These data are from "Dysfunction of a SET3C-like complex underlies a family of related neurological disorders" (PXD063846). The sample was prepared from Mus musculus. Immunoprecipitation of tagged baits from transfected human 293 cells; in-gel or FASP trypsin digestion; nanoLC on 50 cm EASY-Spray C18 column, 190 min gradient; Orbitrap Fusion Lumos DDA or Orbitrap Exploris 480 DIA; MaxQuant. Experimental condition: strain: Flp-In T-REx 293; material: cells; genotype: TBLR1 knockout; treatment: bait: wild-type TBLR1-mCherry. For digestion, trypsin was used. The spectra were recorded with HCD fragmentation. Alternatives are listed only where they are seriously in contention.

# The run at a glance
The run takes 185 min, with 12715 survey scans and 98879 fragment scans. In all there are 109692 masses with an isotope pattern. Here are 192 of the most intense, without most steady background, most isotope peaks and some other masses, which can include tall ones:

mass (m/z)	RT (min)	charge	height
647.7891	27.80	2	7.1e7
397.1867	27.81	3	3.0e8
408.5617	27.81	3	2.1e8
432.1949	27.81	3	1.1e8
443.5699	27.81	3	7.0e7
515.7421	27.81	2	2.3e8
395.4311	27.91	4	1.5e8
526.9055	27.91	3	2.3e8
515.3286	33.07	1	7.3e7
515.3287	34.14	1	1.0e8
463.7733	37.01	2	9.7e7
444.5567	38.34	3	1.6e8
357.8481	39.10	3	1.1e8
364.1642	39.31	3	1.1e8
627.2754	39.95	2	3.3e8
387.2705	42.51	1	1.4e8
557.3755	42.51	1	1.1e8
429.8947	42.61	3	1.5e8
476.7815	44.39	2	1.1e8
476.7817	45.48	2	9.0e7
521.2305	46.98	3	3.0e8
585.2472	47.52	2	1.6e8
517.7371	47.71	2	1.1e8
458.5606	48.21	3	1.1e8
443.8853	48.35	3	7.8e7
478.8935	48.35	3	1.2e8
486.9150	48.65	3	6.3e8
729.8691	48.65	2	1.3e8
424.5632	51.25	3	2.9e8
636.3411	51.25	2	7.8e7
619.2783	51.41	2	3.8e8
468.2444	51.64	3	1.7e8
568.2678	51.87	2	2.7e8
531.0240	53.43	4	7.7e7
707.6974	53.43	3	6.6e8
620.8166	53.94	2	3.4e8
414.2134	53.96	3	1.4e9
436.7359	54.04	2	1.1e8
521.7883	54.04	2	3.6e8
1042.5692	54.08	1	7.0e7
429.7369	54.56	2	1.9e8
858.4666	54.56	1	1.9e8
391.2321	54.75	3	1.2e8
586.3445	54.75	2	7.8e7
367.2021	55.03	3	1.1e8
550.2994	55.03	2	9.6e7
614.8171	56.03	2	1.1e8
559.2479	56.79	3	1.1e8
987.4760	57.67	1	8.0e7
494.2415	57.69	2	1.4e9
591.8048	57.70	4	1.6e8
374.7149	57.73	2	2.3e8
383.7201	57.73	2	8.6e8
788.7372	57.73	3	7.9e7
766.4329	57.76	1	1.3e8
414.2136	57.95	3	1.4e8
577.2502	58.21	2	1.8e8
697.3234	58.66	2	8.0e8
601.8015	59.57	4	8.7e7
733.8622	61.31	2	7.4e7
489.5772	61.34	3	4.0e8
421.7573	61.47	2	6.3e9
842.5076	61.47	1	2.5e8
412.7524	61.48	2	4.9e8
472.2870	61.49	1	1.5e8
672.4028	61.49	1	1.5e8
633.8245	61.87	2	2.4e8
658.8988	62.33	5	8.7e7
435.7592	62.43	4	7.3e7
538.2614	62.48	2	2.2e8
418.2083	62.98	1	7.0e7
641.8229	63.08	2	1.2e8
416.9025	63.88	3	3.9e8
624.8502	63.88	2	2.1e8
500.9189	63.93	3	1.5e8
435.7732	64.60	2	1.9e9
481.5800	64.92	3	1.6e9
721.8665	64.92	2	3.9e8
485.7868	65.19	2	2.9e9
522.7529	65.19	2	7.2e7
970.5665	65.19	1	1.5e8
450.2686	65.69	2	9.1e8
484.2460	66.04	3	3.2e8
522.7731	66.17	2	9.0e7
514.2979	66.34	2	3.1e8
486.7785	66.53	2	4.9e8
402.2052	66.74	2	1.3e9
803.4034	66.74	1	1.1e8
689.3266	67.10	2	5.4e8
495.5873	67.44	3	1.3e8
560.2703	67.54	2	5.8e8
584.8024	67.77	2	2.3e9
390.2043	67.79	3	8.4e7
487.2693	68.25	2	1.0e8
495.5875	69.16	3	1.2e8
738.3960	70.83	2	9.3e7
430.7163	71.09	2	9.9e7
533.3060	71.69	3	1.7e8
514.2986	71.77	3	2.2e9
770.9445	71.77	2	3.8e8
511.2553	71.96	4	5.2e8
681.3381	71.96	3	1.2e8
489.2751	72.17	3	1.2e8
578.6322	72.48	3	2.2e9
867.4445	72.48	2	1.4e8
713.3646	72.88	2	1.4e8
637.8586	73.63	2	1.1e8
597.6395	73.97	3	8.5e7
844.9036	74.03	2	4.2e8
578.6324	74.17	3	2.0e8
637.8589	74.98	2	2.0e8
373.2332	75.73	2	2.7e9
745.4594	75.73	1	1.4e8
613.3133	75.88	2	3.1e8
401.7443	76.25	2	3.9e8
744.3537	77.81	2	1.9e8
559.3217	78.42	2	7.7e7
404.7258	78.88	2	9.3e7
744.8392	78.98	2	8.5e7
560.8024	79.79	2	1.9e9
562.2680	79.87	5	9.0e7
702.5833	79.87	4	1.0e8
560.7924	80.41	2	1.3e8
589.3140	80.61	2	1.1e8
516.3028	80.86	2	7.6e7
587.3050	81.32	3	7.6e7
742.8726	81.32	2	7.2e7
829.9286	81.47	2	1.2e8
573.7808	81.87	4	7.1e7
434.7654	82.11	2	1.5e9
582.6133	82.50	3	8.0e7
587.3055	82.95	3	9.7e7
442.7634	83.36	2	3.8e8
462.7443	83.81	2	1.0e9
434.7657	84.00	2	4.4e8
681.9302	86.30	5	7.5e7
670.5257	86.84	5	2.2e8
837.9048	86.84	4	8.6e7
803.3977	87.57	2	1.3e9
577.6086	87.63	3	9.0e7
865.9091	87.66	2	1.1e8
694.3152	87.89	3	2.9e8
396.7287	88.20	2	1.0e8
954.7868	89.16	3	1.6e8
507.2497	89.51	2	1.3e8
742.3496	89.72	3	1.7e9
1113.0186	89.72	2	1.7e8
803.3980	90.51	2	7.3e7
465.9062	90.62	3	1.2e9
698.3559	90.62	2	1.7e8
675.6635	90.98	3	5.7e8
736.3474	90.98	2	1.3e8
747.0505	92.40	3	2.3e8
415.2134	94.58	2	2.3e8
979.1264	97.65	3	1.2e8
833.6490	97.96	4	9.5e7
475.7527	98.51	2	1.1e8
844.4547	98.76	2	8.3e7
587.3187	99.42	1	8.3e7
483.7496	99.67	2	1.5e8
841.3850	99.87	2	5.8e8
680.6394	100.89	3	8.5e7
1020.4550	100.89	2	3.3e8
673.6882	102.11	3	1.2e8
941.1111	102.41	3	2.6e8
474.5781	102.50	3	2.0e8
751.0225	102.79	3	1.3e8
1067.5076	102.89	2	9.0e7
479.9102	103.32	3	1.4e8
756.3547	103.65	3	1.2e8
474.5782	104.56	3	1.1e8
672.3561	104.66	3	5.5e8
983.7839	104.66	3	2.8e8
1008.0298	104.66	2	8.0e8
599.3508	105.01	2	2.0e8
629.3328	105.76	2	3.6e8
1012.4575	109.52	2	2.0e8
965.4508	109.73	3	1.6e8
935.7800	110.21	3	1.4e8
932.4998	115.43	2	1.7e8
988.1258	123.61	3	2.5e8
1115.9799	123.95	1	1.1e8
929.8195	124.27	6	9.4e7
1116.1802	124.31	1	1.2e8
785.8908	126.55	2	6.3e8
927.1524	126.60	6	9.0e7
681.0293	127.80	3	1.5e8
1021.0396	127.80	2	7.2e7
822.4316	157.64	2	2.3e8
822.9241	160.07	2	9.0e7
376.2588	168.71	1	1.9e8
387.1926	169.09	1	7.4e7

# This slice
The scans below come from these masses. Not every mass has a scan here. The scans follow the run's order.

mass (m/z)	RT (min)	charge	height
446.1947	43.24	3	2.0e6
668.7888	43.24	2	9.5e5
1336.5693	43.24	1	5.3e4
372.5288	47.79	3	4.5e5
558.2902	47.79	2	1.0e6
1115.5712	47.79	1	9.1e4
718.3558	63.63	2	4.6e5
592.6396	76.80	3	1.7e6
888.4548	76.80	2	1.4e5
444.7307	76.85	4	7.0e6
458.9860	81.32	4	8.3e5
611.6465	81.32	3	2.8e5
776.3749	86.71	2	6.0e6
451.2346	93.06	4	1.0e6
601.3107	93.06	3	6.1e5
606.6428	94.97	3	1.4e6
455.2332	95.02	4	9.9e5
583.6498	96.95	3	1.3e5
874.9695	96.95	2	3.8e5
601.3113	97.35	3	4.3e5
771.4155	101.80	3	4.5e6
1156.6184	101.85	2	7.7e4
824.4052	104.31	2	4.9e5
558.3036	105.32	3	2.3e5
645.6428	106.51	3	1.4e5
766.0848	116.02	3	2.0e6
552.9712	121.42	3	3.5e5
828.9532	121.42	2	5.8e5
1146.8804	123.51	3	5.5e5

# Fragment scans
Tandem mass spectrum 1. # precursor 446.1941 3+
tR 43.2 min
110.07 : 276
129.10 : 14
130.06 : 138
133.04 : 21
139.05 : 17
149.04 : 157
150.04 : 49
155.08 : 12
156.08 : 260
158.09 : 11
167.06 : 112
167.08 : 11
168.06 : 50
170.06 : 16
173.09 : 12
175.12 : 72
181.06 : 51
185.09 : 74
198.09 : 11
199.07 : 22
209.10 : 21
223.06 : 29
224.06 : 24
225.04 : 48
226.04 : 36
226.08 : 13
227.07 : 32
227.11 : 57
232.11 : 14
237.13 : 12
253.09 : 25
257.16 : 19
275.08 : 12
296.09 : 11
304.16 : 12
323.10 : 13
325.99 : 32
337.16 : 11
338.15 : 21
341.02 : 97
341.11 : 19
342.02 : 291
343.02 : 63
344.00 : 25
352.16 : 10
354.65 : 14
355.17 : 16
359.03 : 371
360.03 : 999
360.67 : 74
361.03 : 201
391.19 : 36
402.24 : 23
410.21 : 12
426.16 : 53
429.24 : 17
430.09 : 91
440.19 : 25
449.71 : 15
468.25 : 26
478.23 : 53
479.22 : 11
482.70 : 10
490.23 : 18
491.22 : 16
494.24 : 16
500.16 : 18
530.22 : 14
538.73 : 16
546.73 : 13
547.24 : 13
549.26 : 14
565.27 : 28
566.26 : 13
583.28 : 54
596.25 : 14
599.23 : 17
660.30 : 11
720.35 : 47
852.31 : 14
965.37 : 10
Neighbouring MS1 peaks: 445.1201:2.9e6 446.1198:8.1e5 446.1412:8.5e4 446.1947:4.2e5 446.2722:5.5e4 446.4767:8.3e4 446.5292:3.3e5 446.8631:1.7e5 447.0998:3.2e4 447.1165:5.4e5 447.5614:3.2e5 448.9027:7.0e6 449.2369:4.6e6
Candidate sequences:
#1 QDNC(cam)VHDLQAH	confident, 99%
Identified fragments: 110.07 Imm-H, 156.08 y1, 360.67 y6 2+, 227.11 y2, 583.28 y5, 426.16 b7-H2O 2+, 720.35 y6, 227.07 b2-NH3, 565.27 y5-H2O, 468.25 y4, 440.19 parent-H2O 3+, 209.10 y2-H2O, 133.04 Imm-C(cam), 338.15 y3-NH3, 341.11 b3-NH3, 500.16 b4-H2O, 490.23 y8 2+, 599.23 b5-H2O, 355.17 y3, 538.73 y9-NH3 2+, 494.24 int HDLQ, 596.25 y10-NH3 2+, 226.08 b2-H2O, 547.24 y9 2+, 546.73 b9-H2O 2+, 410.21 y7 2+, 337.16 y3-H2O, 965.37 b8-NH3, 352.16 y6-NH3 2+, 482.70 b8-H2O 2+

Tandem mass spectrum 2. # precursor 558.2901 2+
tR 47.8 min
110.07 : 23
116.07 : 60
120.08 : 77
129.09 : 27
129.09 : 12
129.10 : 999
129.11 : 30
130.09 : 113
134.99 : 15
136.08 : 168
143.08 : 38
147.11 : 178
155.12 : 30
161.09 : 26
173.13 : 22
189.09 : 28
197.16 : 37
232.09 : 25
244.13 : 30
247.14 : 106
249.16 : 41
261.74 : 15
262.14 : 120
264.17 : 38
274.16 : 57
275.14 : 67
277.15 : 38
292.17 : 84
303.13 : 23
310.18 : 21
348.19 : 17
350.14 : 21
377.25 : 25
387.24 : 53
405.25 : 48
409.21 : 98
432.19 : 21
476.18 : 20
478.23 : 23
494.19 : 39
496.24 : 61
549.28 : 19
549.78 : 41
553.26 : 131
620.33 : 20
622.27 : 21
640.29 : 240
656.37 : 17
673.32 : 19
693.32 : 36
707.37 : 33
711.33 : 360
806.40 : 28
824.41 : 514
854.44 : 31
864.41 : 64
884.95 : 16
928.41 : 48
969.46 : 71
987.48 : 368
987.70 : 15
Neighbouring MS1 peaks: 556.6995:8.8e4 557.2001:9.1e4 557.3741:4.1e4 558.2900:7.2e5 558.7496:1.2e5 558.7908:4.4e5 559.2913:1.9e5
Candidate sequences:
#1 KYLASGSFDK	confident, 99%
Identified fragments: 129.10 y1-H2O, 824.41 y8, 987.48 y9, 711.33 y7, 640.29 y6, 147.11 y1, 136.08 Imm-Y, 553.26 y5, 262.14 y2, 130.09 y1-NH3, 409.21 y3, 292.17 b2, 120.08 Imm-F, 969.46 b9, 275.14 b2-NH3, 496.24 y4, 274.16 b2-H2O, 387.24 b3-H2O, 405.25 b3, 549.78 parent-NH3 2+, 249.16 int YL-CO, 277.15 int YL, 264.17 a2, 693.32 y7-H2O, 707.37 b7, 854.44 b8, 244.13 y2-H2O, 806.40 y8-H2O, 232.09 int SGS, 377.25 a3, 478.23 y4-H2O, 303.13 int ASGS, 620.33 b6, 549.28 parent-H2O 2+, 348.19 int YLA

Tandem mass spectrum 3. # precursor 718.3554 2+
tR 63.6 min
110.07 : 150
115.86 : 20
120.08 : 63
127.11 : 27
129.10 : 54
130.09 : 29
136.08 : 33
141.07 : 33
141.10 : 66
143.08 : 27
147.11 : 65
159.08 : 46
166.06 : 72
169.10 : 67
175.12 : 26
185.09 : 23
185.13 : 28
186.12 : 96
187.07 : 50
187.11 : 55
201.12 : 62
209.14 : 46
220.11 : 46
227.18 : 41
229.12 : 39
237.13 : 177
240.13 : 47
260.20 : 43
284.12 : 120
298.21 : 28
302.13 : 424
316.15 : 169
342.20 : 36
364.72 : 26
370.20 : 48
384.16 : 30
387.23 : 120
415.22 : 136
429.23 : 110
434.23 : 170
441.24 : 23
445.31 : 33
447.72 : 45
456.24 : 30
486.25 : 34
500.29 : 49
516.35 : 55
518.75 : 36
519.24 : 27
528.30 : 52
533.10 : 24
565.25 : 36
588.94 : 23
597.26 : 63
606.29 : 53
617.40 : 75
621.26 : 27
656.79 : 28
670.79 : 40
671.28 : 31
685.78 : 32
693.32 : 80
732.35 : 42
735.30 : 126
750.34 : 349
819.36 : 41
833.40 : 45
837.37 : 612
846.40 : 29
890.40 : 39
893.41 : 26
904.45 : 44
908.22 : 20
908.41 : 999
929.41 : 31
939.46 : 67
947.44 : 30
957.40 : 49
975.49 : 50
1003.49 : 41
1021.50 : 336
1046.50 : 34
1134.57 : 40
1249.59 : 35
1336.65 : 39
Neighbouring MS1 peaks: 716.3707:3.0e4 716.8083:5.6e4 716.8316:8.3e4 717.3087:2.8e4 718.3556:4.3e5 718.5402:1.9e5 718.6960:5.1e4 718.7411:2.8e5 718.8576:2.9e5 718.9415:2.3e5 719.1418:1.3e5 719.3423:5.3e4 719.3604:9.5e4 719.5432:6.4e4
Candidate sequences:
#1 VSDLLASGSGDSTAR	confident, 99%
Identified fragments: 908.41 y10, 837.37 y9, 302.13 b3, 750.34 y8, 1021.50 y11, 434.23 y4, 316.15 int SDL, 415.22 b4, 284.12 b3-H2O, 429.23 int SDLL, 693.32 y7, 169.10 b2-H2O, 201.12 int DL-CO, 187.11 b2, 606.29 y6, 528.30 b5, 159.08 int AS, 227.18 int LL, 1003.49 y11-H2O, 819.36 y9-H2O, 1134.57 y12, 1336.65 y14, 890.40 y10-H2O, 229.12 int DL, 342.20 int DLL, 1249.59 y13, 141.07 int AS-H2O, 298.21 int LLA, 185.13 int LA, 175.12 y1

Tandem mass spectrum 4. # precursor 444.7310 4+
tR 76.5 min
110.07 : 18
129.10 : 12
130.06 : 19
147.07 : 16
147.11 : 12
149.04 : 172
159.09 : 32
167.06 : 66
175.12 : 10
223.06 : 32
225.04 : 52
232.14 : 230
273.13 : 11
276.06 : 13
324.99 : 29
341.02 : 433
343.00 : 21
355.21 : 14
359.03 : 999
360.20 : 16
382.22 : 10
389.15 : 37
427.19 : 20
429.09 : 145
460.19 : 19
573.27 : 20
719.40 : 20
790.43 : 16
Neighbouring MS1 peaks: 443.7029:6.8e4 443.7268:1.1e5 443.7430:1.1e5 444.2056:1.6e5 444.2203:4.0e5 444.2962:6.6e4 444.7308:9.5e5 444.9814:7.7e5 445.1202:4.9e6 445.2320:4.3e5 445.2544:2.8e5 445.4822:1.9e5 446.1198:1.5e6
Candidate sequences:
#1 IC(cam)DIAINWAGGLHHAK	fairly confident, 90%
Identified fragments: 389.15 b3, 159.09 Imm-W, 719.40 y7, 573.27 b5, 110.07 Imm-H, 790.43 y8, 360.20 y7 2+, 355.21 y3, 129.10 y1-H2O, 147.11 y1

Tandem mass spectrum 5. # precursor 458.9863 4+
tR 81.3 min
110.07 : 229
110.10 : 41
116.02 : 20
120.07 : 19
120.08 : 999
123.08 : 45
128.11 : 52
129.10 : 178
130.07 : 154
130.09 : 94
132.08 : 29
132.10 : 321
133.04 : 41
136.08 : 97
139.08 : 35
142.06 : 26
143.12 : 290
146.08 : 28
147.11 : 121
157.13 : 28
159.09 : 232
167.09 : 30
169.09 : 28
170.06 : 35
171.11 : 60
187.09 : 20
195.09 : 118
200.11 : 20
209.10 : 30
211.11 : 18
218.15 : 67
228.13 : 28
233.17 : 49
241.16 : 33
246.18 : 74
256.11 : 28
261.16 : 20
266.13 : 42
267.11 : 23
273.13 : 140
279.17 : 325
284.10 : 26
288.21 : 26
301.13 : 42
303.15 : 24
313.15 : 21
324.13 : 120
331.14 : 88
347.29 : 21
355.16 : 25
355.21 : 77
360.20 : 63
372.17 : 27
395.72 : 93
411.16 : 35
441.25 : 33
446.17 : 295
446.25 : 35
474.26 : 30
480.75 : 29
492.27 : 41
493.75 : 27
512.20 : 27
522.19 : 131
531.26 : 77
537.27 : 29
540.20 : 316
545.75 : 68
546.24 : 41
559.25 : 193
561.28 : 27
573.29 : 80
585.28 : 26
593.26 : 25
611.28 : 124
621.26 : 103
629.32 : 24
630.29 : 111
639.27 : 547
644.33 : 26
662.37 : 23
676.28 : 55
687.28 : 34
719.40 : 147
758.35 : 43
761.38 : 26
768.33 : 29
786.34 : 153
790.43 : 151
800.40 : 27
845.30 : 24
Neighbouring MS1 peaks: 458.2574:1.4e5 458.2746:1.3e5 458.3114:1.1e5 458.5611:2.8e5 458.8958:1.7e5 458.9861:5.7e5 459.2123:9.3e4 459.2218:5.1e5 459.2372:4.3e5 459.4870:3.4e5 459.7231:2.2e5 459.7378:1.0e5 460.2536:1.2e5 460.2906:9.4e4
Compared with scan 4, the neutral mass is about 57.02 Da heavier. Recurring here: that scan's y1, y3, y7, y7 2+ and y8. Shifted by that mass: that scan's b3 to 446.17, b5 to 630.29.
Candidate sequences:
#1 (cam)-IC(cam)DIAINWAGGLHHAK	fairly confident, 90%
Identified fragments: 446.17 b3, 143.12 a1, 159.09 Imm-W, 110.07 Imm-H, 559.25 b4, 129.10 y1-H2O, 790.43 y8, 719.40 y7, 147.11 y1, 630.29 b5, 130.09 y1-NH3, 395.72 y8 2+, 331.14 b2, 531.26 a4, 355.21 y3, 218.15 y2, 360.20 y7 2+, 171.11 b1, 133.04 Imm-C(cam), 492.27 y4, 474.26 y4-H2O, 537.27 y10-NH3 2+, 228.13 int GGL, 372.17 int NWA, 303.15 a2, 629.32 y12-NH3 2+, 662.37 y6

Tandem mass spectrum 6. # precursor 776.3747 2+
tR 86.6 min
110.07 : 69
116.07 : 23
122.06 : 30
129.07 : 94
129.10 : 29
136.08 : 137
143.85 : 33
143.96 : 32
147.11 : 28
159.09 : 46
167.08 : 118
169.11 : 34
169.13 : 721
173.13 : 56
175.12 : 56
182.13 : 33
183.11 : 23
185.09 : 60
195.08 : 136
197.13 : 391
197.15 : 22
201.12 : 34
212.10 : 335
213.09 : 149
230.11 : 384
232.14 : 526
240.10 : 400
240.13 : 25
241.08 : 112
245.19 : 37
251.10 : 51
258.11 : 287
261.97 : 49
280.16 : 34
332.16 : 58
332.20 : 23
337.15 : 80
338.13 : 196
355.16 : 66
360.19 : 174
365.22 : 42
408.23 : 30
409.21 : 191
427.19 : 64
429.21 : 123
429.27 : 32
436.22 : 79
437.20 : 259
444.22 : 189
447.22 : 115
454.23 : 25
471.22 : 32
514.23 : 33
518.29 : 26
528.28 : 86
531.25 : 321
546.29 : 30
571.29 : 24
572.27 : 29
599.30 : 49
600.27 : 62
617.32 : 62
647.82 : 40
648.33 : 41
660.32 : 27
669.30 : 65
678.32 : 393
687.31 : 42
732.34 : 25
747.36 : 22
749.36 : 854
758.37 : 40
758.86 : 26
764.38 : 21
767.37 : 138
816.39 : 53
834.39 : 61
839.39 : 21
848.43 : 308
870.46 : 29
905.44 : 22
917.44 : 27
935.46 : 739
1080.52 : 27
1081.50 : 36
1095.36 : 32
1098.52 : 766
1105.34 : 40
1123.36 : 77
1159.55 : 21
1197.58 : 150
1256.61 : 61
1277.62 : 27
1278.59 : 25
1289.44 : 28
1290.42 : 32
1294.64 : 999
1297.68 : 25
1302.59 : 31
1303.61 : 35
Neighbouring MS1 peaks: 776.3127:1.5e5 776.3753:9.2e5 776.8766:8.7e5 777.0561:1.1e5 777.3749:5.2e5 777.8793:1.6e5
Candidate sequences:
#1 QEPVYSVAFSPDGR	confident, 99%
Identified fragments: 1294.64 y12, 749.36 y7, 1098.52 y10, 935.46 y9, 169.13 int PV-CO, 232.14 y2, 240.10 b2-H2O, 678.32 y6, 197.13 int PV, 230.11 a2, 531.25 y5, 848.43 y8, 258.11 b2, 437.20 b4-NH3, 338.13 b3-NH3, 444.22 y4, 360.19 int PVY, 1197.58 y11, 213.09 int PD, 767.37 parent-H2O 2+, 136.08 Imm-Y, 167.08 int SP-H2O, 447.22 int PVYS, 241.08 b2-NH3, 337.15 b3-H2O, 436.22 b4-H2O, 355.16 b3, 427.19 y4-NH3, 600.27 b5-NH3, 185.09 int SP, 332.16 int FSP, 175.12 y1, 251.10 int YS, 599.30 y11 2+, 648.33 y12 2+ iso1, 647.82 y12 2+, 514.23 y5-NH3, 1302.59 b12-H2O, 546.29 int PVYSV, 917.44 y9-H2O, 1277.62 y12-NH3, 1080.52 y10-H2O, 454.23 b4

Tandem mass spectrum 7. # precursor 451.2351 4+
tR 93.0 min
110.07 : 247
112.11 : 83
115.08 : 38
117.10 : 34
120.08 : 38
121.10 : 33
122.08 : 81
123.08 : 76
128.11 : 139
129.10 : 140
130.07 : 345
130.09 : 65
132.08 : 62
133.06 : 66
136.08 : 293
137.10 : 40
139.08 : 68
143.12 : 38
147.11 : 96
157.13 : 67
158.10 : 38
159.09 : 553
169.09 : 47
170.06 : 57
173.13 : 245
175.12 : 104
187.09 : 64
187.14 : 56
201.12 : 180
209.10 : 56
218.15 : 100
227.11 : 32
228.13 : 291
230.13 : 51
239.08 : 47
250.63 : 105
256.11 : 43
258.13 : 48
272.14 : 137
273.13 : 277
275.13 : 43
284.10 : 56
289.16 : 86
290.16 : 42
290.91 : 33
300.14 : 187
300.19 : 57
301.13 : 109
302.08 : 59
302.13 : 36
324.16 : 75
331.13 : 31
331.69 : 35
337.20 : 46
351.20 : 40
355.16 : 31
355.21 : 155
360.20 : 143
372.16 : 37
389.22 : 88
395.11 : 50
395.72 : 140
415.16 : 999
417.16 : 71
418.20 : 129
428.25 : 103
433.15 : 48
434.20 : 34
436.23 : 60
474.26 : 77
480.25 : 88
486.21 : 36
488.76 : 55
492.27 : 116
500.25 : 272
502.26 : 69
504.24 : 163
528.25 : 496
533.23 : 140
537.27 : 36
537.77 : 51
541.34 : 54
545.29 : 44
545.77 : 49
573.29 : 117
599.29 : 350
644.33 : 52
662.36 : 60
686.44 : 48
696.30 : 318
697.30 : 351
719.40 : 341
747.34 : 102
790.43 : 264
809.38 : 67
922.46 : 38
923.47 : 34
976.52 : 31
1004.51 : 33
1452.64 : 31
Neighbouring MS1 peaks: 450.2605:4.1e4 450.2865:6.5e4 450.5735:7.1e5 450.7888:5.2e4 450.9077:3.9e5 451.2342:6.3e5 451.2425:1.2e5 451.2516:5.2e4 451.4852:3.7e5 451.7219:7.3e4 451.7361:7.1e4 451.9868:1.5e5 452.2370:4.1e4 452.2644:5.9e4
Relative to scan 4, the neutral mass is about 26.02 Da heavier. Recurring here: that scan's y1, y3, y7, y7 2+ and y8. Shifted by that mass: scan 4's b3 to 415.16, b5 to 599.29.
Candidate sequences:
#1 (+26)-IC(cam)DIAINWAGGLHHAK	fairly confident, 90%
Identified fragments: 415.16 b3, 159.09 Imm-W, 528.25 b4, 599.29 b5, 719.40 y7, 228.13 int IN, 500.25 a4, 790.43 y8, 110.07 Imm-H, 300.14 b2, 201.12 y2-NH3, 355.21 y3, 360.20 y7 2+, 129.10 y1-H2O, 395.72 y8 2+, 272.14 a2, 492.27 y4, 218.15 y2, 147.11 y1, 480.25 y9-NH3 2+, 112.11 a1, 474.26 y4-H2O, 130.09 y1-NH3, 209.10 int HA, 488.76 y9 2+, 230.13 int WA-CO, 545.77 y10 2+, 258.13 int WA, 337.20 y3-H2O, 275.13 int HH, 372.16 int NWA, 537.27 y10-NH3 2+, 331.69 y6 2+, 976.52 y9

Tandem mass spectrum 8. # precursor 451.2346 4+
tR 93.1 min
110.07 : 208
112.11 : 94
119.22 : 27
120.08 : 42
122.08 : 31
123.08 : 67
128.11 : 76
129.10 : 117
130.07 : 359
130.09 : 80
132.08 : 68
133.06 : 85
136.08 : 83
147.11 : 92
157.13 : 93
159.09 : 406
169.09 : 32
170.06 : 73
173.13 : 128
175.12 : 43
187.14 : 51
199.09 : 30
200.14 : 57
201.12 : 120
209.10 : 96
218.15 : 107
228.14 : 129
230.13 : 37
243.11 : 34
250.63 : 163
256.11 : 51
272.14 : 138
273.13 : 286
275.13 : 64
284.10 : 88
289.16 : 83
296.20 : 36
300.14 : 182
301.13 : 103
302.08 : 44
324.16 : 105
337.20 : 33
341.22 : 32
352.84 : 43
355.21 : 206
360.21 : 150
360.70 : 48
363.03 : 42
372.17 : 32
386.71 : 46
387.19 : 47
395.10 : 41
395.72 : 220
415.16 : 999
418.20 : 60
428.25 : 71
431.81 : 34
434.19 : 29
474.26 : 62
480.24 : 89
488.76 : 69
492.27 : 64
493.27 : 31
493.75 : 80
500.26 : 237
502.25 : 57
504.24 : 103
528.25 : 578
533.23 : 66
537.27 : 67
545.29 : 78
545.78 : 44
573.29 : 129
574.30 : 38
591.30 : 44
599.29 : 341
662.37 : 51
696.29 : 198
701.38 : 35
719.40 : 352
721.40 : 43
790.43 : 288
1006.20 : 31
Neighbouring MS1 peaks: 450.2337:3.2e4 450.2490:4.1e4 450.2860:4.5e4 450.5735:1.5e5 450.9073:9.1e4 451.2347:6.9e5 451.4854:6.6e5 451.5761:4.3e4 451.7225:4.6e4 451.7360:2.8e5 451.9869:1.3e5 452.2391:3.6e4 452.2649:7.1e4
Same precursor as scan 7 and at about the same time. Recurring here: scan 7's y3, y4, y7, y7 2+, y8, y8 2+, y9 2+ and y10 2+.
Candidate sequences:
#1 (+26)-IC(cam)DIAINWAGGLHHAK	fairly confident, 90%
Identified fragments: 415.16 b3, 528.25 b4, 159.09 Imm-W, 719.40 y7, 599.29 b5, 790.43 y8, 273.13 int NW-CO, 500.26 a4, 395.72 y8 2+, 110.07 Imm-H, 355.21 y3, 300.14 b2, 360.21 y7 2+, 272.14 a2, 228.14 int IN, 201.12 y2-NH3, 129.10 y1-H2O, 218.15 y2, 301.13 int NW, 209.10 int HA, 112.11 a1, 147.11 y1, 480.24 y9-NH3 2+, 130.09 y1-NH3, 488.76 y9 2+, 537.27 y10-NH3 2+, 492.27 y4, 275.13 int HH, 474.26 y4-H2O, 200.14 y2-H2O, 662.37 y6, 545.78 y10 2+, 337.20 y3-H2O

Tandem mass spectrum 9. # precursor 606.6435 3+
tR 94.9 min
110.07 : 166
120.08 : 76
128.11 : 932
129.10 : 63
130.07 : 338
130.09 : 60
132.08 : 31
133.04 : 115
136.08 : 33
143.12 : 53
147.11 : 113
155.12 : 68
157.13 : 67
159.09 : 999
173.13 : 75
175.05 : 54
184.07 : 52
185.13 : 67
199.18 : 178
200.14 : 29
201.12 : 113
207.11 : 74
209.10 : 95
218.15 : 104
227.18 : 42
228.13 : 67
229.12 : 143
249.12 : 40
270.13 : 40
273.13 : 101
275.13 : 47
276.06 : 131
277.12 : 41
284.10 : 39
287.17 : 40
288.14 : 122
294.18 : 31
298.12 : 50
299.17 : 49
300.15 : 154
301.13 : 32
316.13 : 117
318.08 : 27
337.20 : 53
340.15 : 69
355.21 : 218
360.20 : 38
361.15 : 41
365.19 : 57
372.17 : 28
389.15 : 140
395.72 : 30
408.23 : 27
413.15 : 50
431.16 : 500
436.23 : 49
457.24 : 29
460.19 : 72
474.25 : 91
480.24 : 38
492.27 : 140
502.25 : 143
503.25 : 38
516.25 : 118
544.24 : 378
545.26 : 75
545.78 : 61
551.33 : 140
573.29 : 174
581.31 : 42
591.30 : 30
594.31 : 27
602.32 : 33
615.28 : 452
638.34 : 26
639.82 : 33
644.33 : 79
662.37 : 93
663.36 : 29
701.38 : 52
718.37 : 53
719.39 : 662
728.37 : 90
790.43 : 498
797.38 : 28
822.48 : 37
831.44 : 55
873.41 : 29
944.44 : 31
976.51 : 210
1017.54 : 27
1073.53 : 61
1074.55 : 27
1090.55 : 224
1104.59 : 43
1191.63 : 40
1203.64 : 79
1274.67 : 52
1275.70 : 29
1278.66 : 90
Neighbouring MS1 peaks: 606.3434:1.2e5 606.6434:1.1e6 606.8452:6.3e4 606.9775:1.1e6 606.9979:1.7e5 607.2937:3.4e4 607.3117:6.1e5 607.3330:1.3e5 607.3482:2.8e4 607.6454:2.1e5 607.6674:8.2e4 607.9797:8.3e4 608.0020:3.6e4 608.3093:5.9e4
Compared with scan 5, this peptide measures about 15.01 Da lighter. Shared peaks include scan 5's y2, y3, y4, y6, y7, y7 2+, y8 and y8 2+. Shifted by that mass: that scan's b2 to 316.13, b3 to 431.16, b4 to 544.24, b5 to 615.28.
Candidate sequences:
#1 (ac)-IC(cam)DIAINWAGGLHHAK	fairly confident, 90%
Identified fragments: 159.09 Imm-W, 128.11 a1, 719.39 y7, 431.16 b3, 790.43 y8, 615.28 b5, 544.24 b4, 1090.55 y10, 355.21 y3, 976.51 y9, 110.07 Imm-H, 300.15 int DIA, 229.12 int DI, 492.27 y4, 389.15 int C(cam)DI, 276.06 int C(cam)D, 288.14 a2, 516.25 a4, 316.13 b2, 133.04 Imm-C(cam), 147.11 y1, 201.12 y2-NH3, 218.15 y2, 273.13 int NW-CO, 209.10 int HA, 662.37 y6, 474.25 y4-H2O, 728.37 b6, 1203.64 y11, 460.19 int C(cam)DIA, 185.13 int IA, 228.13 int IN, 157.13 int IA-CO, 129.10 y1-H2O, 1073.53 y10-NH3, 545.78 y10 2+, 130.09 y1-NH3, 365.19 int GGLH, 337.20 y3-H2O, 1274.67 y12, 298.12 b2-H2O, 413.15 b3-H2O, 299.17 int AIN, 275.13 int HH, 360.20 y7 2+, 480.24 y9-NH3 2+, 602.32 y11 2+, 301.13 int NW, 395.72 y8 2+, 200.14 y2-H2O

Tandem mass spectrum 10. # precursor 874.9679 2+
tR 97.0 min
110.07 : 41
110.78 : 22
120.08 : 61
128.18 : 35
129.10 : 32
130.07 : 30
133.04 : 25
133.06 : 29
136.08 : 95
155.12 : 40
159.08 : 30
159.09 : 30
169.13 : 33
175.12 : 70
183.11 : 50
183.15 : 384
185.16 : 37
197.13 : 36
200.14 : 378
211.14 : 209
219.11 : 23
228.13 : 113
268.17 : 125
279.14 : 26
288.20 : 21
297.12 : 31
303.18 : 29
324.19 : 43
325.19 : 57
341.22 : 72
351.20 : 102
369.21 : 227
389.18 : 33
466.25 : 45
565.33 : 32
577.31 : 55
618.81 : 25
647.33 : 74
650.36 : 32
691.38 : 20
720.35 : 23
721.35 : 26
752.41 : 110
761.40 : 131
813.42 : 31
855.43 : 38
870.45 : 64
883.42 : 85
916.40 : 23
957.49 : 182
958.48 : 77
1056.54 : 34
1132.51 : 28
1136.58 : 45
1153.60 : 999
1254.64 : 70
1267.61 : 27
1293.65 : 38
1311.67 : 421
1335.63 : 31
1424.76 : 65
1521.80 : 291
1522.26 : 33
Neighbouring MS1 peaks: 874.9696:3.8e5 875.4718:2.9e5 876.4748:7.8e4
Candidate sequences:
#1 NIPIGTPVSGYALYQR	confident, 99%
Identified fragments: 1153.60 y10, 1311.67 y12, 183.15 int IP-CO, 200.14 a2, 1521.80 y14, 369.21 int PIGT, 211.14 int IP, 957.49 y8, 761.40 y14 2+, 268.17 int PIG, 228.13 b2, 752.41 y14-H2O 2+, 136.08 Imm-Y, 647.33 y12-H2O 2+, 175.12 y1, 1254.64 y11, 1424.76 y13, 870.45 y7, 325.19 b3, 577.31 y10 2+, 466.25 y3, 1136.58 y10-NH3, 1293.65 y12-H2O, 197.13 int PV, 1056.54 y9, 169.13 int PV-CO, 565.33 int PIGTPV, 650.36 y5, 813.42 y6, 159.08 int GT, 303.18 y2, 618.81 y11-H2O 2+

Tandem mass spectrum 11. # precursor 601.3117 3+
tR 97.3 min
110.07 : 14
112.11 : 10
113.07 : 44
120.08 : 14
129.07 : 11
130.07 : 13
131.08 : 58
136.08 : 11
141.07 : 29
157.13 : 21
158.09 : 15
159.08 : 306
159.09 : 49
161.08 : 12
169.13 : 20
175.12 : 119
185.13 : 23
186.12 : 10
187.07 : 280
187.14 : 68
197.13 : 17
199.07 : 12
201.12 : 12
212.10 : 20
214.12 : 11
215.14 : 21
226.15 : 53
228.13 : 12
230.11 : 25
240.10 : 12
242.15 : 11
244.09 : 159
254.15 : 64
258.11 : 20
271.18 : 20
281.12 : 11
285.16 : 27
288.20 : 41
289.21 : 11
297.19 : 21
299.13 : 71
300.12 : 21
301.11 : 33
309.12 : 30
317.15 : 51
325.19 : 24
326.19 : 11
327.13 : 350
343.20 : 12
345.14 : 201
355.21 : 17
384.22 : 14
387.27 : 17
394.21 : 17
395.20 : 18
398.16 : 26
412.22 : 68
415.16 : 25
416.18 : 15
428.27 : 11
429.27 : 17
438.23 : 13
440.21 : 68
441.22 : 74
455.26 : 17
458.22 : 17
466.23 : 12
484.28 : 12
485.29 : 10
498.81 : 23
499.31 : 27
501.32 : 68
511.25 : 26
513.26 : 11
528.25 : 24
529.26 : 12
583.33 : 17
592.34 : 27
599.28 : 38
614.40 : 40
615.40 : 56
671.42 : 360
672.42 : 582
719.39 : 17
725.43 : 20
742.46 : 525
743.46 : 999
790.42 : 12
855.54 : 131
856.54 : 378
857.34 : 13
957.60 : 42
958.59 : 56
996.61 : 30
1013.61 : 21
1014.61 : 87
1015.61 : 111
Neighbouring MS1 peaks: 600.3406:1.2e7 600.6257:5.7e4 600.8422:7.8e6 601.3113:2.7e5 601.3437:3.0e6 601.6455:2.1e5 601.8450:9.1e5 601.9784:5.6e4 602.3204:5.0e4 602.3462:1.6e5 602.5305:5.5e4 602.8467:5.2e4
Candidate sequences: no confident match

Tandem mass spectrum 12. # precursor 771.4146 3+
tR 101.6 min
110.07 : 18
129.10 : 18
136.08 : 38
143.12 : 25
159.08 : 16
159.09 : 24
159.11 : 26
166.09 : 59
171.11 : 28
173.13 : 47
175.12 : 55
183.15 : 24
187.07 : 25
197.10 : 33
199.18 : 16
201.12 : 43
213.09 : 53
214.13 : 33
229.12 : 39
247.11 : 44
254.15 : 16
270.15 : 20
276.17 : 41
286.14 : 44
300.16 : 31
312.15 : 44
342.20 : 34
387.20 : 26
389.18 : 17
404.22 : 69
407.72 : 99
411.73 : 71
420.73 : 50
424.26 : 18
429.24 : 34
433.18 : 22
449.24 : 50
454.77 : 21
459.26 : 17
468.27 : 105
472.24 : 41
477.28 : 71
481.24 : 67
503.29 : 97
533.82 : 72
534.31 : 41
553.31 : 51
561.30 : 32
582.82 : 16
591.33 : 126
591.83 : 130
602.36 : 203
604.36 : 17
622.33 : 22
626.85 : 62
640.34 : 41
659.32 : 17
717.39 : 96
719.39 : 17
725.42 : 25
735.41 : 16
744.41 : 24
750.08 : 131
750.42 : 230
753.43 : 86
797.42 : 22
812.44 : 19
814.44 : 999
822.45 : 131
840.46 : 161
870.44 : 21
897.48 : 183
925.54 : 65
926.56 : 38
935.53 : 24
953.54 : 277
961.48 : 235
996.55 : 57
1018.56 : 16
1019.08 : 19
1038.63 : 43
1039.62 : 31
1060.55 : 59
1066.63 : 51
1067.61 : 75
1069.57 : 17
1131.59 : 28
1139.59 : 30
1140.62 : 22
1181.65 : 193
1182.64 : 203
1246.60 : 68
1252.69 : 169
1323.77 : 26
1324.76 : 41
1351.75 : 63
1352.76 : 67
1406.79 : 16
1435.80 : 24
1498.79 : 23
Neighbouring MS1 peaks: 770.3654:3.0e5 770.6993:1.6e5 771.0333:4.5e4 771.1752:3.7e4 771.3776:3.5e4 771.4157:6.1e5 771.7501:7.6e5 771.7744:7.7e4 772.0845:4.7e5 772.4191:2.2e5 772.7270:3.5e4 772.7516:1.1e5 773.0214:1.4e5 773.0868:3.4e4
Candidate sequences:
#1 GRPIESLSLIDAVM(ox)PDVVQTR	confident, 99%
Identified fragments: 814.44 y7, 953.54 b9, 961.48 y8, 750.42 parent-CH4SO 3+ iso1, 602.36 y5, 1181.65 b11, 897.48 y8-CH4SO, 1252.69 b12, 840.46 b8, 750.08 parent-CH4SO 3+, 822.45 b8-H2O, 591.83 b11 2+ iso1, 591.33 b11 2+, 468.27 b9-H2O 2+, 407.72 y7 2+, 503.29 y4, 717.39 y6, 753.43 b7, 533.82 b10 2+, 477.28 b9 2+, 411.73 b8-H2O 2+, 404.22 y3, 1246.60 y11, 1352.76 b13 iso1, 481.24 y8 2+, 925.54 a9, 1351.75 b13, 626.85 b12 2+, 1060.55 y9, 996.55 y9-CH4SO, 175.12 y1, 213.09 int PD, 1066.63 b10, 553.31 b5, 449.24 y8-CH4SO 2+, 420.73 b8 2+, 173.13 int SL-CO, 312.15 int PDV, 247.11 int VM(ox), 286.14 int DAV, 1038.63 a10, 201.12 int SL, 640.34 b6, 472.24 y8-H2O 2+, 1324.76 a13 iso1, 276.17 y2, 229.12 int ID, 342.20 int LID, 429.24 int SLID, 197.10 b2-NH3, 214.13 b2, 300.16 int IDA, 171.11 int AV, 1131.59 y10, 1323.77 a13, 387.20 y3-NH3, 143.12 int AV-CO, 187.07 int DA, 935.53 b9-H2O, 1498.79 b14, 433.18 int DAVM(ox), 797.42 y7-NH3, 622.33 b6-H2O, 424.26 b4, 582.82 b11-NH3 2+, 159.08 int DA-CO, 735.41 b7-H2O

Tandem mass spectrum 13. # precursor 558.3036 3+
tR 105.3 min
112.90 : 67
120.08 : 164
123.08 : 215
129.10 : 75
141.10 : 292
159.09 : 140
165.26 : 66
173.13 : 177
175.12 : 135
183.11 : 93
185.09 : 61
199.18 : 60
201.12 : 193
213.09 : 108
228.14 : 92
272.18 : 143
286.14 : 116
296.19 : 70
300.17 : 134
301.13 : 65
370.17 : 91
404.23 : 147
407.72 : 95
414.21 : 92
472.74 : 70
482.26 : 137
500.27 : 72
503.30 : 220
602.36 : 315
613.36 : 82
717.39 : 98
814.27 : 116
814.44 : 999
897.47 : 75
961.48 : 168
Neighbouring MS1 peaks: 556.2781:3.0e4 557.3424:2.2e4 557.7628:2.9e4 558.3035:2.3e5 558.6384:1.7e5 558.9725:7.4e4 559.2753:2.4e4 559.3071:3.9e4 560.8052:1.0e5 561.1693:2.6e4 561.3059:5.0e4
Against scan 12, this peptide measures about 639.33 Da lighter. Recurring here: that scan's y1, y3, y4, y5, y6, y7, y7 2+ and y8. Shifted by that mass: that scan's b8 to 201.12 (b2 here), b12 to 613.36 (b6 here).
Candidate sequences:
#1 LSLIDAVM(ox)PDVVQTR	confident, 99%
Identified fragments: 814.44 y7, 602.36 y5, 503.30 y4, 201.12 b2, 173.13 a2, 961.48 y8, 404.23 y3, 175.12 y1, 286.14 int DAV, 213.09 int PD, 717.39 y6, 407.72 y7 2+, 183.11 b2-H2O, 228.14 int VQ, 613.36 b6, 296.19 b3-H2O, 472.74 y8-NH3 2+, 185.09 int PD-CO

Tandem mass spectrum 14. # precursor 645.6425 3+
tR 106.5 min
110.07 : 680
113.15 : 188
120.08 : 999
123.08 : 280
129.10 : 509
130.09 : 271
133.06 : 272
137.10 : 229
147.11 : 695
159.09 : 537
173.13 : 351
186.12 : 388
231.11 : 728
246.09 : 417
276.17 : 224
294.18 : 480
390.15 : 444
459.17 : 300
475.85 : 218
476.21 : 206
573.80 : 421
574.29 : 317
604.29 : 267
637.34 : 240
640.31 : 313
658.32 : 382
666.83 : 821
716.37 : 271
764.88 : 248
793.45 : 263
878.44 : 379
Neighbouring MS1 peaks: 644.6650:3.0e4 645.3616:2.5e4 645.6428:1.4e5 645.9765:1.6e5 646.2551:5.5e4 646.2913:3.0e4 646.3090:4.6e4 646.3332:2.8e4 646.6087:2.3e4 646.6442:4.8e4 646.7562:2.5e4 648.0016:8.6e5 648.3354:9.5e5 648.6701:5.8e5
Candidate sequences:
#1 (pyro)-QFMNVWTDHEKEIFK	confident, 99%
Identified fragments: 120.08 Imm-F, 666.83 y10 2+, 231.11 a2, 147.11 y1, 110.07 Imm-H, 159.09 Imm-W, 129.10 y1-H2O, 294.18 y2, 390.15 b3, 573.80 y9 2+, 246.09 int MN, 658.32 y10-NH3 2+, 130.09 y1-NH3, 716.37 y11 2+, 793.45 y6, 764.88 y12-NH3 2+, 276.17 y2-H2O

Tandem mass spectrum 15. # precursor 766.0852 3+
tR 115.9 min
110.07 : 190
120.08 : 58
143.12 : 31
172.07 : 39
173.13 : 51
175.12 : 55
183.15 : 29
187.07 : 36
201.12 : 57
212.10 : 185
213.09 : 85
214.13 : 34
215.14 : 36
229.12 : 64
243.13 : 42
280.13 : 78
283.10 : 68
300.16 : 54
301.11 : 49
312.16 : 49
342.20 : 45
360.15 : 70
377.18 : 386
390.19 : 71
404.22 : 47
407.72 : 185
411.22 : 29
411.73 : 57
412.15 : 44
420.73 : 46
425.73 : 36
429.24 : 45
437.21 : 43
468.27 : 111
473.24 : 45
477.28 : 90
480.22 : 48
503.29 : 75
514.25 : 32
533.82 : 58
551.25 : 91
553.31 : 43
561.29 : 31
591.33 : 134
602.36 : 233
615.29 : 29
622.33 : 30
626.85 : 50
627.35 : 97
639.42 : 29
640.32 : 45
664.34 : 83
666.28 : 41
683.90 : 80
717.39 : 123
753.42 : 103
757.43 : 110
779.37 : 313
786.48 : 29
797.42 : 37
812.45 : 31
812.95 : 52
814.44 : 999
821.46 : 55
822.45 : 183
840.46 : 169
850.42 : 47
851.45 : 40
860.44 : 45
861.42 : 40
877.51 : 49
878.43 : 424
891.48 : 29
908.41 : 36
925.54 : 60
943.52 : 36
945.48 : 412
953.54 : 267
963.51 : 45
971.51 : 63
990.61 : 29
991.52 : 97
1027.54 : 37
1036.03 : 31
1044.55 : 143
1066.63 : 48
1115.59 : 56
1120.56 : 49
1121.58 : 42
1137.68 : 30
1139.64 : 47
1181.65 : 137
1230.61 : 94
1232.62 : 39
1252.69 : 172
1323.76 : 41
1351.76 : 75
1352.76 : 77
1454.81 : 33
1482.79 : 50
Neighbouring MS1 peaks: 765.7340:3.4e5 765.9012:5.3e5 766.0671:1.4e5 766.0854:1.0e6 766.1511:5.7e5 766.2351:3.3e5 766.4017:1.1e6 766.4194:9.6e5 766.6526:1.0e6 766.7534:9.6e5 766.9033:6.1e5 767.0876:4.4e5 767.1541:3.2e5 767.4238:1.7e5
Compared with scan 12, this peptide measures about 15.99 Da lighter. Shared peaks include scan 12's b13, y1, y3, y4, y5, y6, y7 and y7 2+. Moved by the same mass, divided by the ion's charge: scan 12's b14 to 1482.79, y8 to 945.48, y8 2+ to 473.24, y9 to 1044.55, y10 to 1115.59.
Candidate sequences:
#1 GRPIESLSLIDAVMPDVVQTR	confident, 99%
Identified fragments: 814.44 y7, 945.48 y8, 953.54 b9, 602.36 y5, 407.72 y7 2+, 822.45 b8-H2O, 1252.69 b12, 840.46 b8, 1044.55 y9, 1181.65 b11, 591.33 b11 2+, 717.39 y6, 468.27 b9-H2O 2+, 753.42 b7, 1230.61 y11, 477.28 b9 2+, 213.09 int PD, 1352.76 b13 iso1, 503.29 y4, 1351.76 b13, 229.12 int ID, 925.54 a9, 533.82 b10 2+, 201.12 int SL, 411.73 b8-H2O 2+, 1115.59 y10, 175.12 y1, 300.16 int IDA, 173.13 int SL-CO, 626.85 b12 2+, 1482.79 b14, 312.16 int PDV, 1066.63 b10, 404.22 y3, 420.73 b8 2+, 640.32 int PDVVQT, 473.24 y8 2+, 342.20 int LID, 429.24 int SLID, 553.31 b5, 243.13 int IE, 1323.76 a13, 797.42 y7-NH3, 215.14 int IE-CO, 187.07 int DA, 214.13 b2, 1454.81 a14, 622.33 b6-H2O, 411.22 int PDVV

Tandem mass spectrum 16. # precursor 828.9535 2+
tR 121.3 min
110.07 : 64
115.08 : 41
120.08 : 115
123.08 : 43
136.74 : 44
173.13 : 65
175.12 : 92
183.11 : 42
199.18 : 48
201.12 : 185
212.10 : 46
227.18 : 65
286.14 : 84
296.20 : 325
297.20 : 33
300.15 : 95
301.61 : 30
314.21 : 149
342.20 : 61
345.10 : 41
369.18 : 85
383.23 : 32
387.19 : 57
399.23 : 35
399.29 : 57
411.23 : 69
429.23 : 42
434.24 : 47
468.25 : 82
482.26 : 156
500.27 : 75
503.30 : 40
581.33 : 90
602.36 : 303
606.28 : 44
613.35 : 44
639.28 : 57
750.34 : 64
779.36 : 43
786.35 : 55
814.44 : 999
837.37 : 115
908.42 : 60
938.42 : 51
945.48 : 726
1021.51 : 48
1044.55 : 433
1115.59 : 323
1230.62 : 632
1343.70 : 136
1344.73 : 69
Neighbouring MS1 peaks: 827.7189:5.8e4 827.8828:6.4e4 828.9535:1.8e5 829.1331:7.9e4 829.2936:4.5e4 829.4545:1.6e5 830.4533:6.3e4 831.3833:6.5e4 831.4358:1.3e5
Relative to scan 13, this peptide measures about 16.00 Da lighter. The peaks in common include scan 13's b2, y1, y4, y5 and y7. Shifted by that mass: scan 13's y8 to 945.48.
Candidate sequences:
#1 LSLIDAVMPDVVQTR	confident, 99%
Identified fragments: 814.44 y7, 945.48 y8, 1230.62 y11, 1044.55 y9, 296.20 b3-H2O, 1115.59 y10, 602.36 y5, 201.12 b2, 314.21 b3, 1343.70 y12, 300.15 int IDA, 175.12 y1, 286.14 int DAV, 411.23 int PDVV, 227.18 int LI, 173.13 a2, 342.20 int LID, 199.18 int LI-CO, 183.11 b2-H2O, 429.23 int SLID, 503.30 y4

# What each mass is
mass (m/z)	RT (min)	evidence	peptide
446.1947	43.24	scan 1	QDNC(cam)VHDLQAH
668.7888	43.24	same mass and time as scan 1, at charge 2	QDNC(cam)VHDLQAH
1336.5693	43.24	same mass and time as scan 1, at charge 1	QDNC(cam)VHDLQAH
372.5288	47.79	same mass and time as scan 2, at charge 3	KYLASGSFDK
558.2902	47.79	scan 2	KYLASGSFDK
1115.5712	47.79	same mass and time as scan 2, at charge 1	KYLASGSFDK
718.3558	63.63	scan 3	VSDLLASGSGDSTAR
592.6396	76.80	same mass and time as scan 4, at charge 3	IC(cam)DIAINWAGGLHHAK
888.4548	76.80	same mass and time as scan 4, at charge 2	IC(cam)DIAINWAGGLHHAK
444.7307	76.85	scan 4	IC(cam)DIAINWAGGLHHAK
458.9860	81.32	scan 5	(cam)-IC(cam)DIAINWAGGLHHAK
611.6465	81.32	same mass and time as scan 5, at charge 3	(cam)-IC(cam)DIAINWAGGLHHAK
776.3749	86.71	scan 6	QEPVYSVAFSPDGR
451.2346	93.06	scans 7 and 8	(+26)-IC(cam)DIAINWAGGLHHAK
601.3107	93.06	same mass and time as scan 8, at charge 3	(+26)-IC(cam)DIAINWAGGLHHAK
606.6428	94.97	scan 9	(ac)-IC(cam)DIAINWAGGLHHAK
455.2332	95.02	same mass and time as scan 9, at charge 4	(ac)-IC(cam)DIAINWAGGLHHAK
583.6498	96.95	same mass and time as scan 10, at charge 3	NIPIGTPVSGYALYQR
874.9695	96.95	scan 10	NIPIGTPVSGYALYQR
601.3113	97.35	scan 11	unlabelled
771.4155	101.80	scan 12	GRPIESLSLIDAVM(ox)PDVVQTR
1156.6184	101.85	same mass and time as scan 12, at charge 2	GRPIESLSLIDAVM(ox)PDVVQTR
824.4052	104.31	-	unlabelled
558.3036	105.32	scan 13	LSLIDAVM(ox)PDVVQTR
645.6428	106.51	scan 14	(pyro)-QFMNVWTDHEKEIFK
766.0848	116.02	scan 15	GRPIESLSLIDAVMPDVVQTR
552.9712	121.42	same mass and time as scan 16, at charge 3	LSLIDAVMPDVVQTR
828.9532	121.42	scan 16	LSLIDAVMPDVVQTR
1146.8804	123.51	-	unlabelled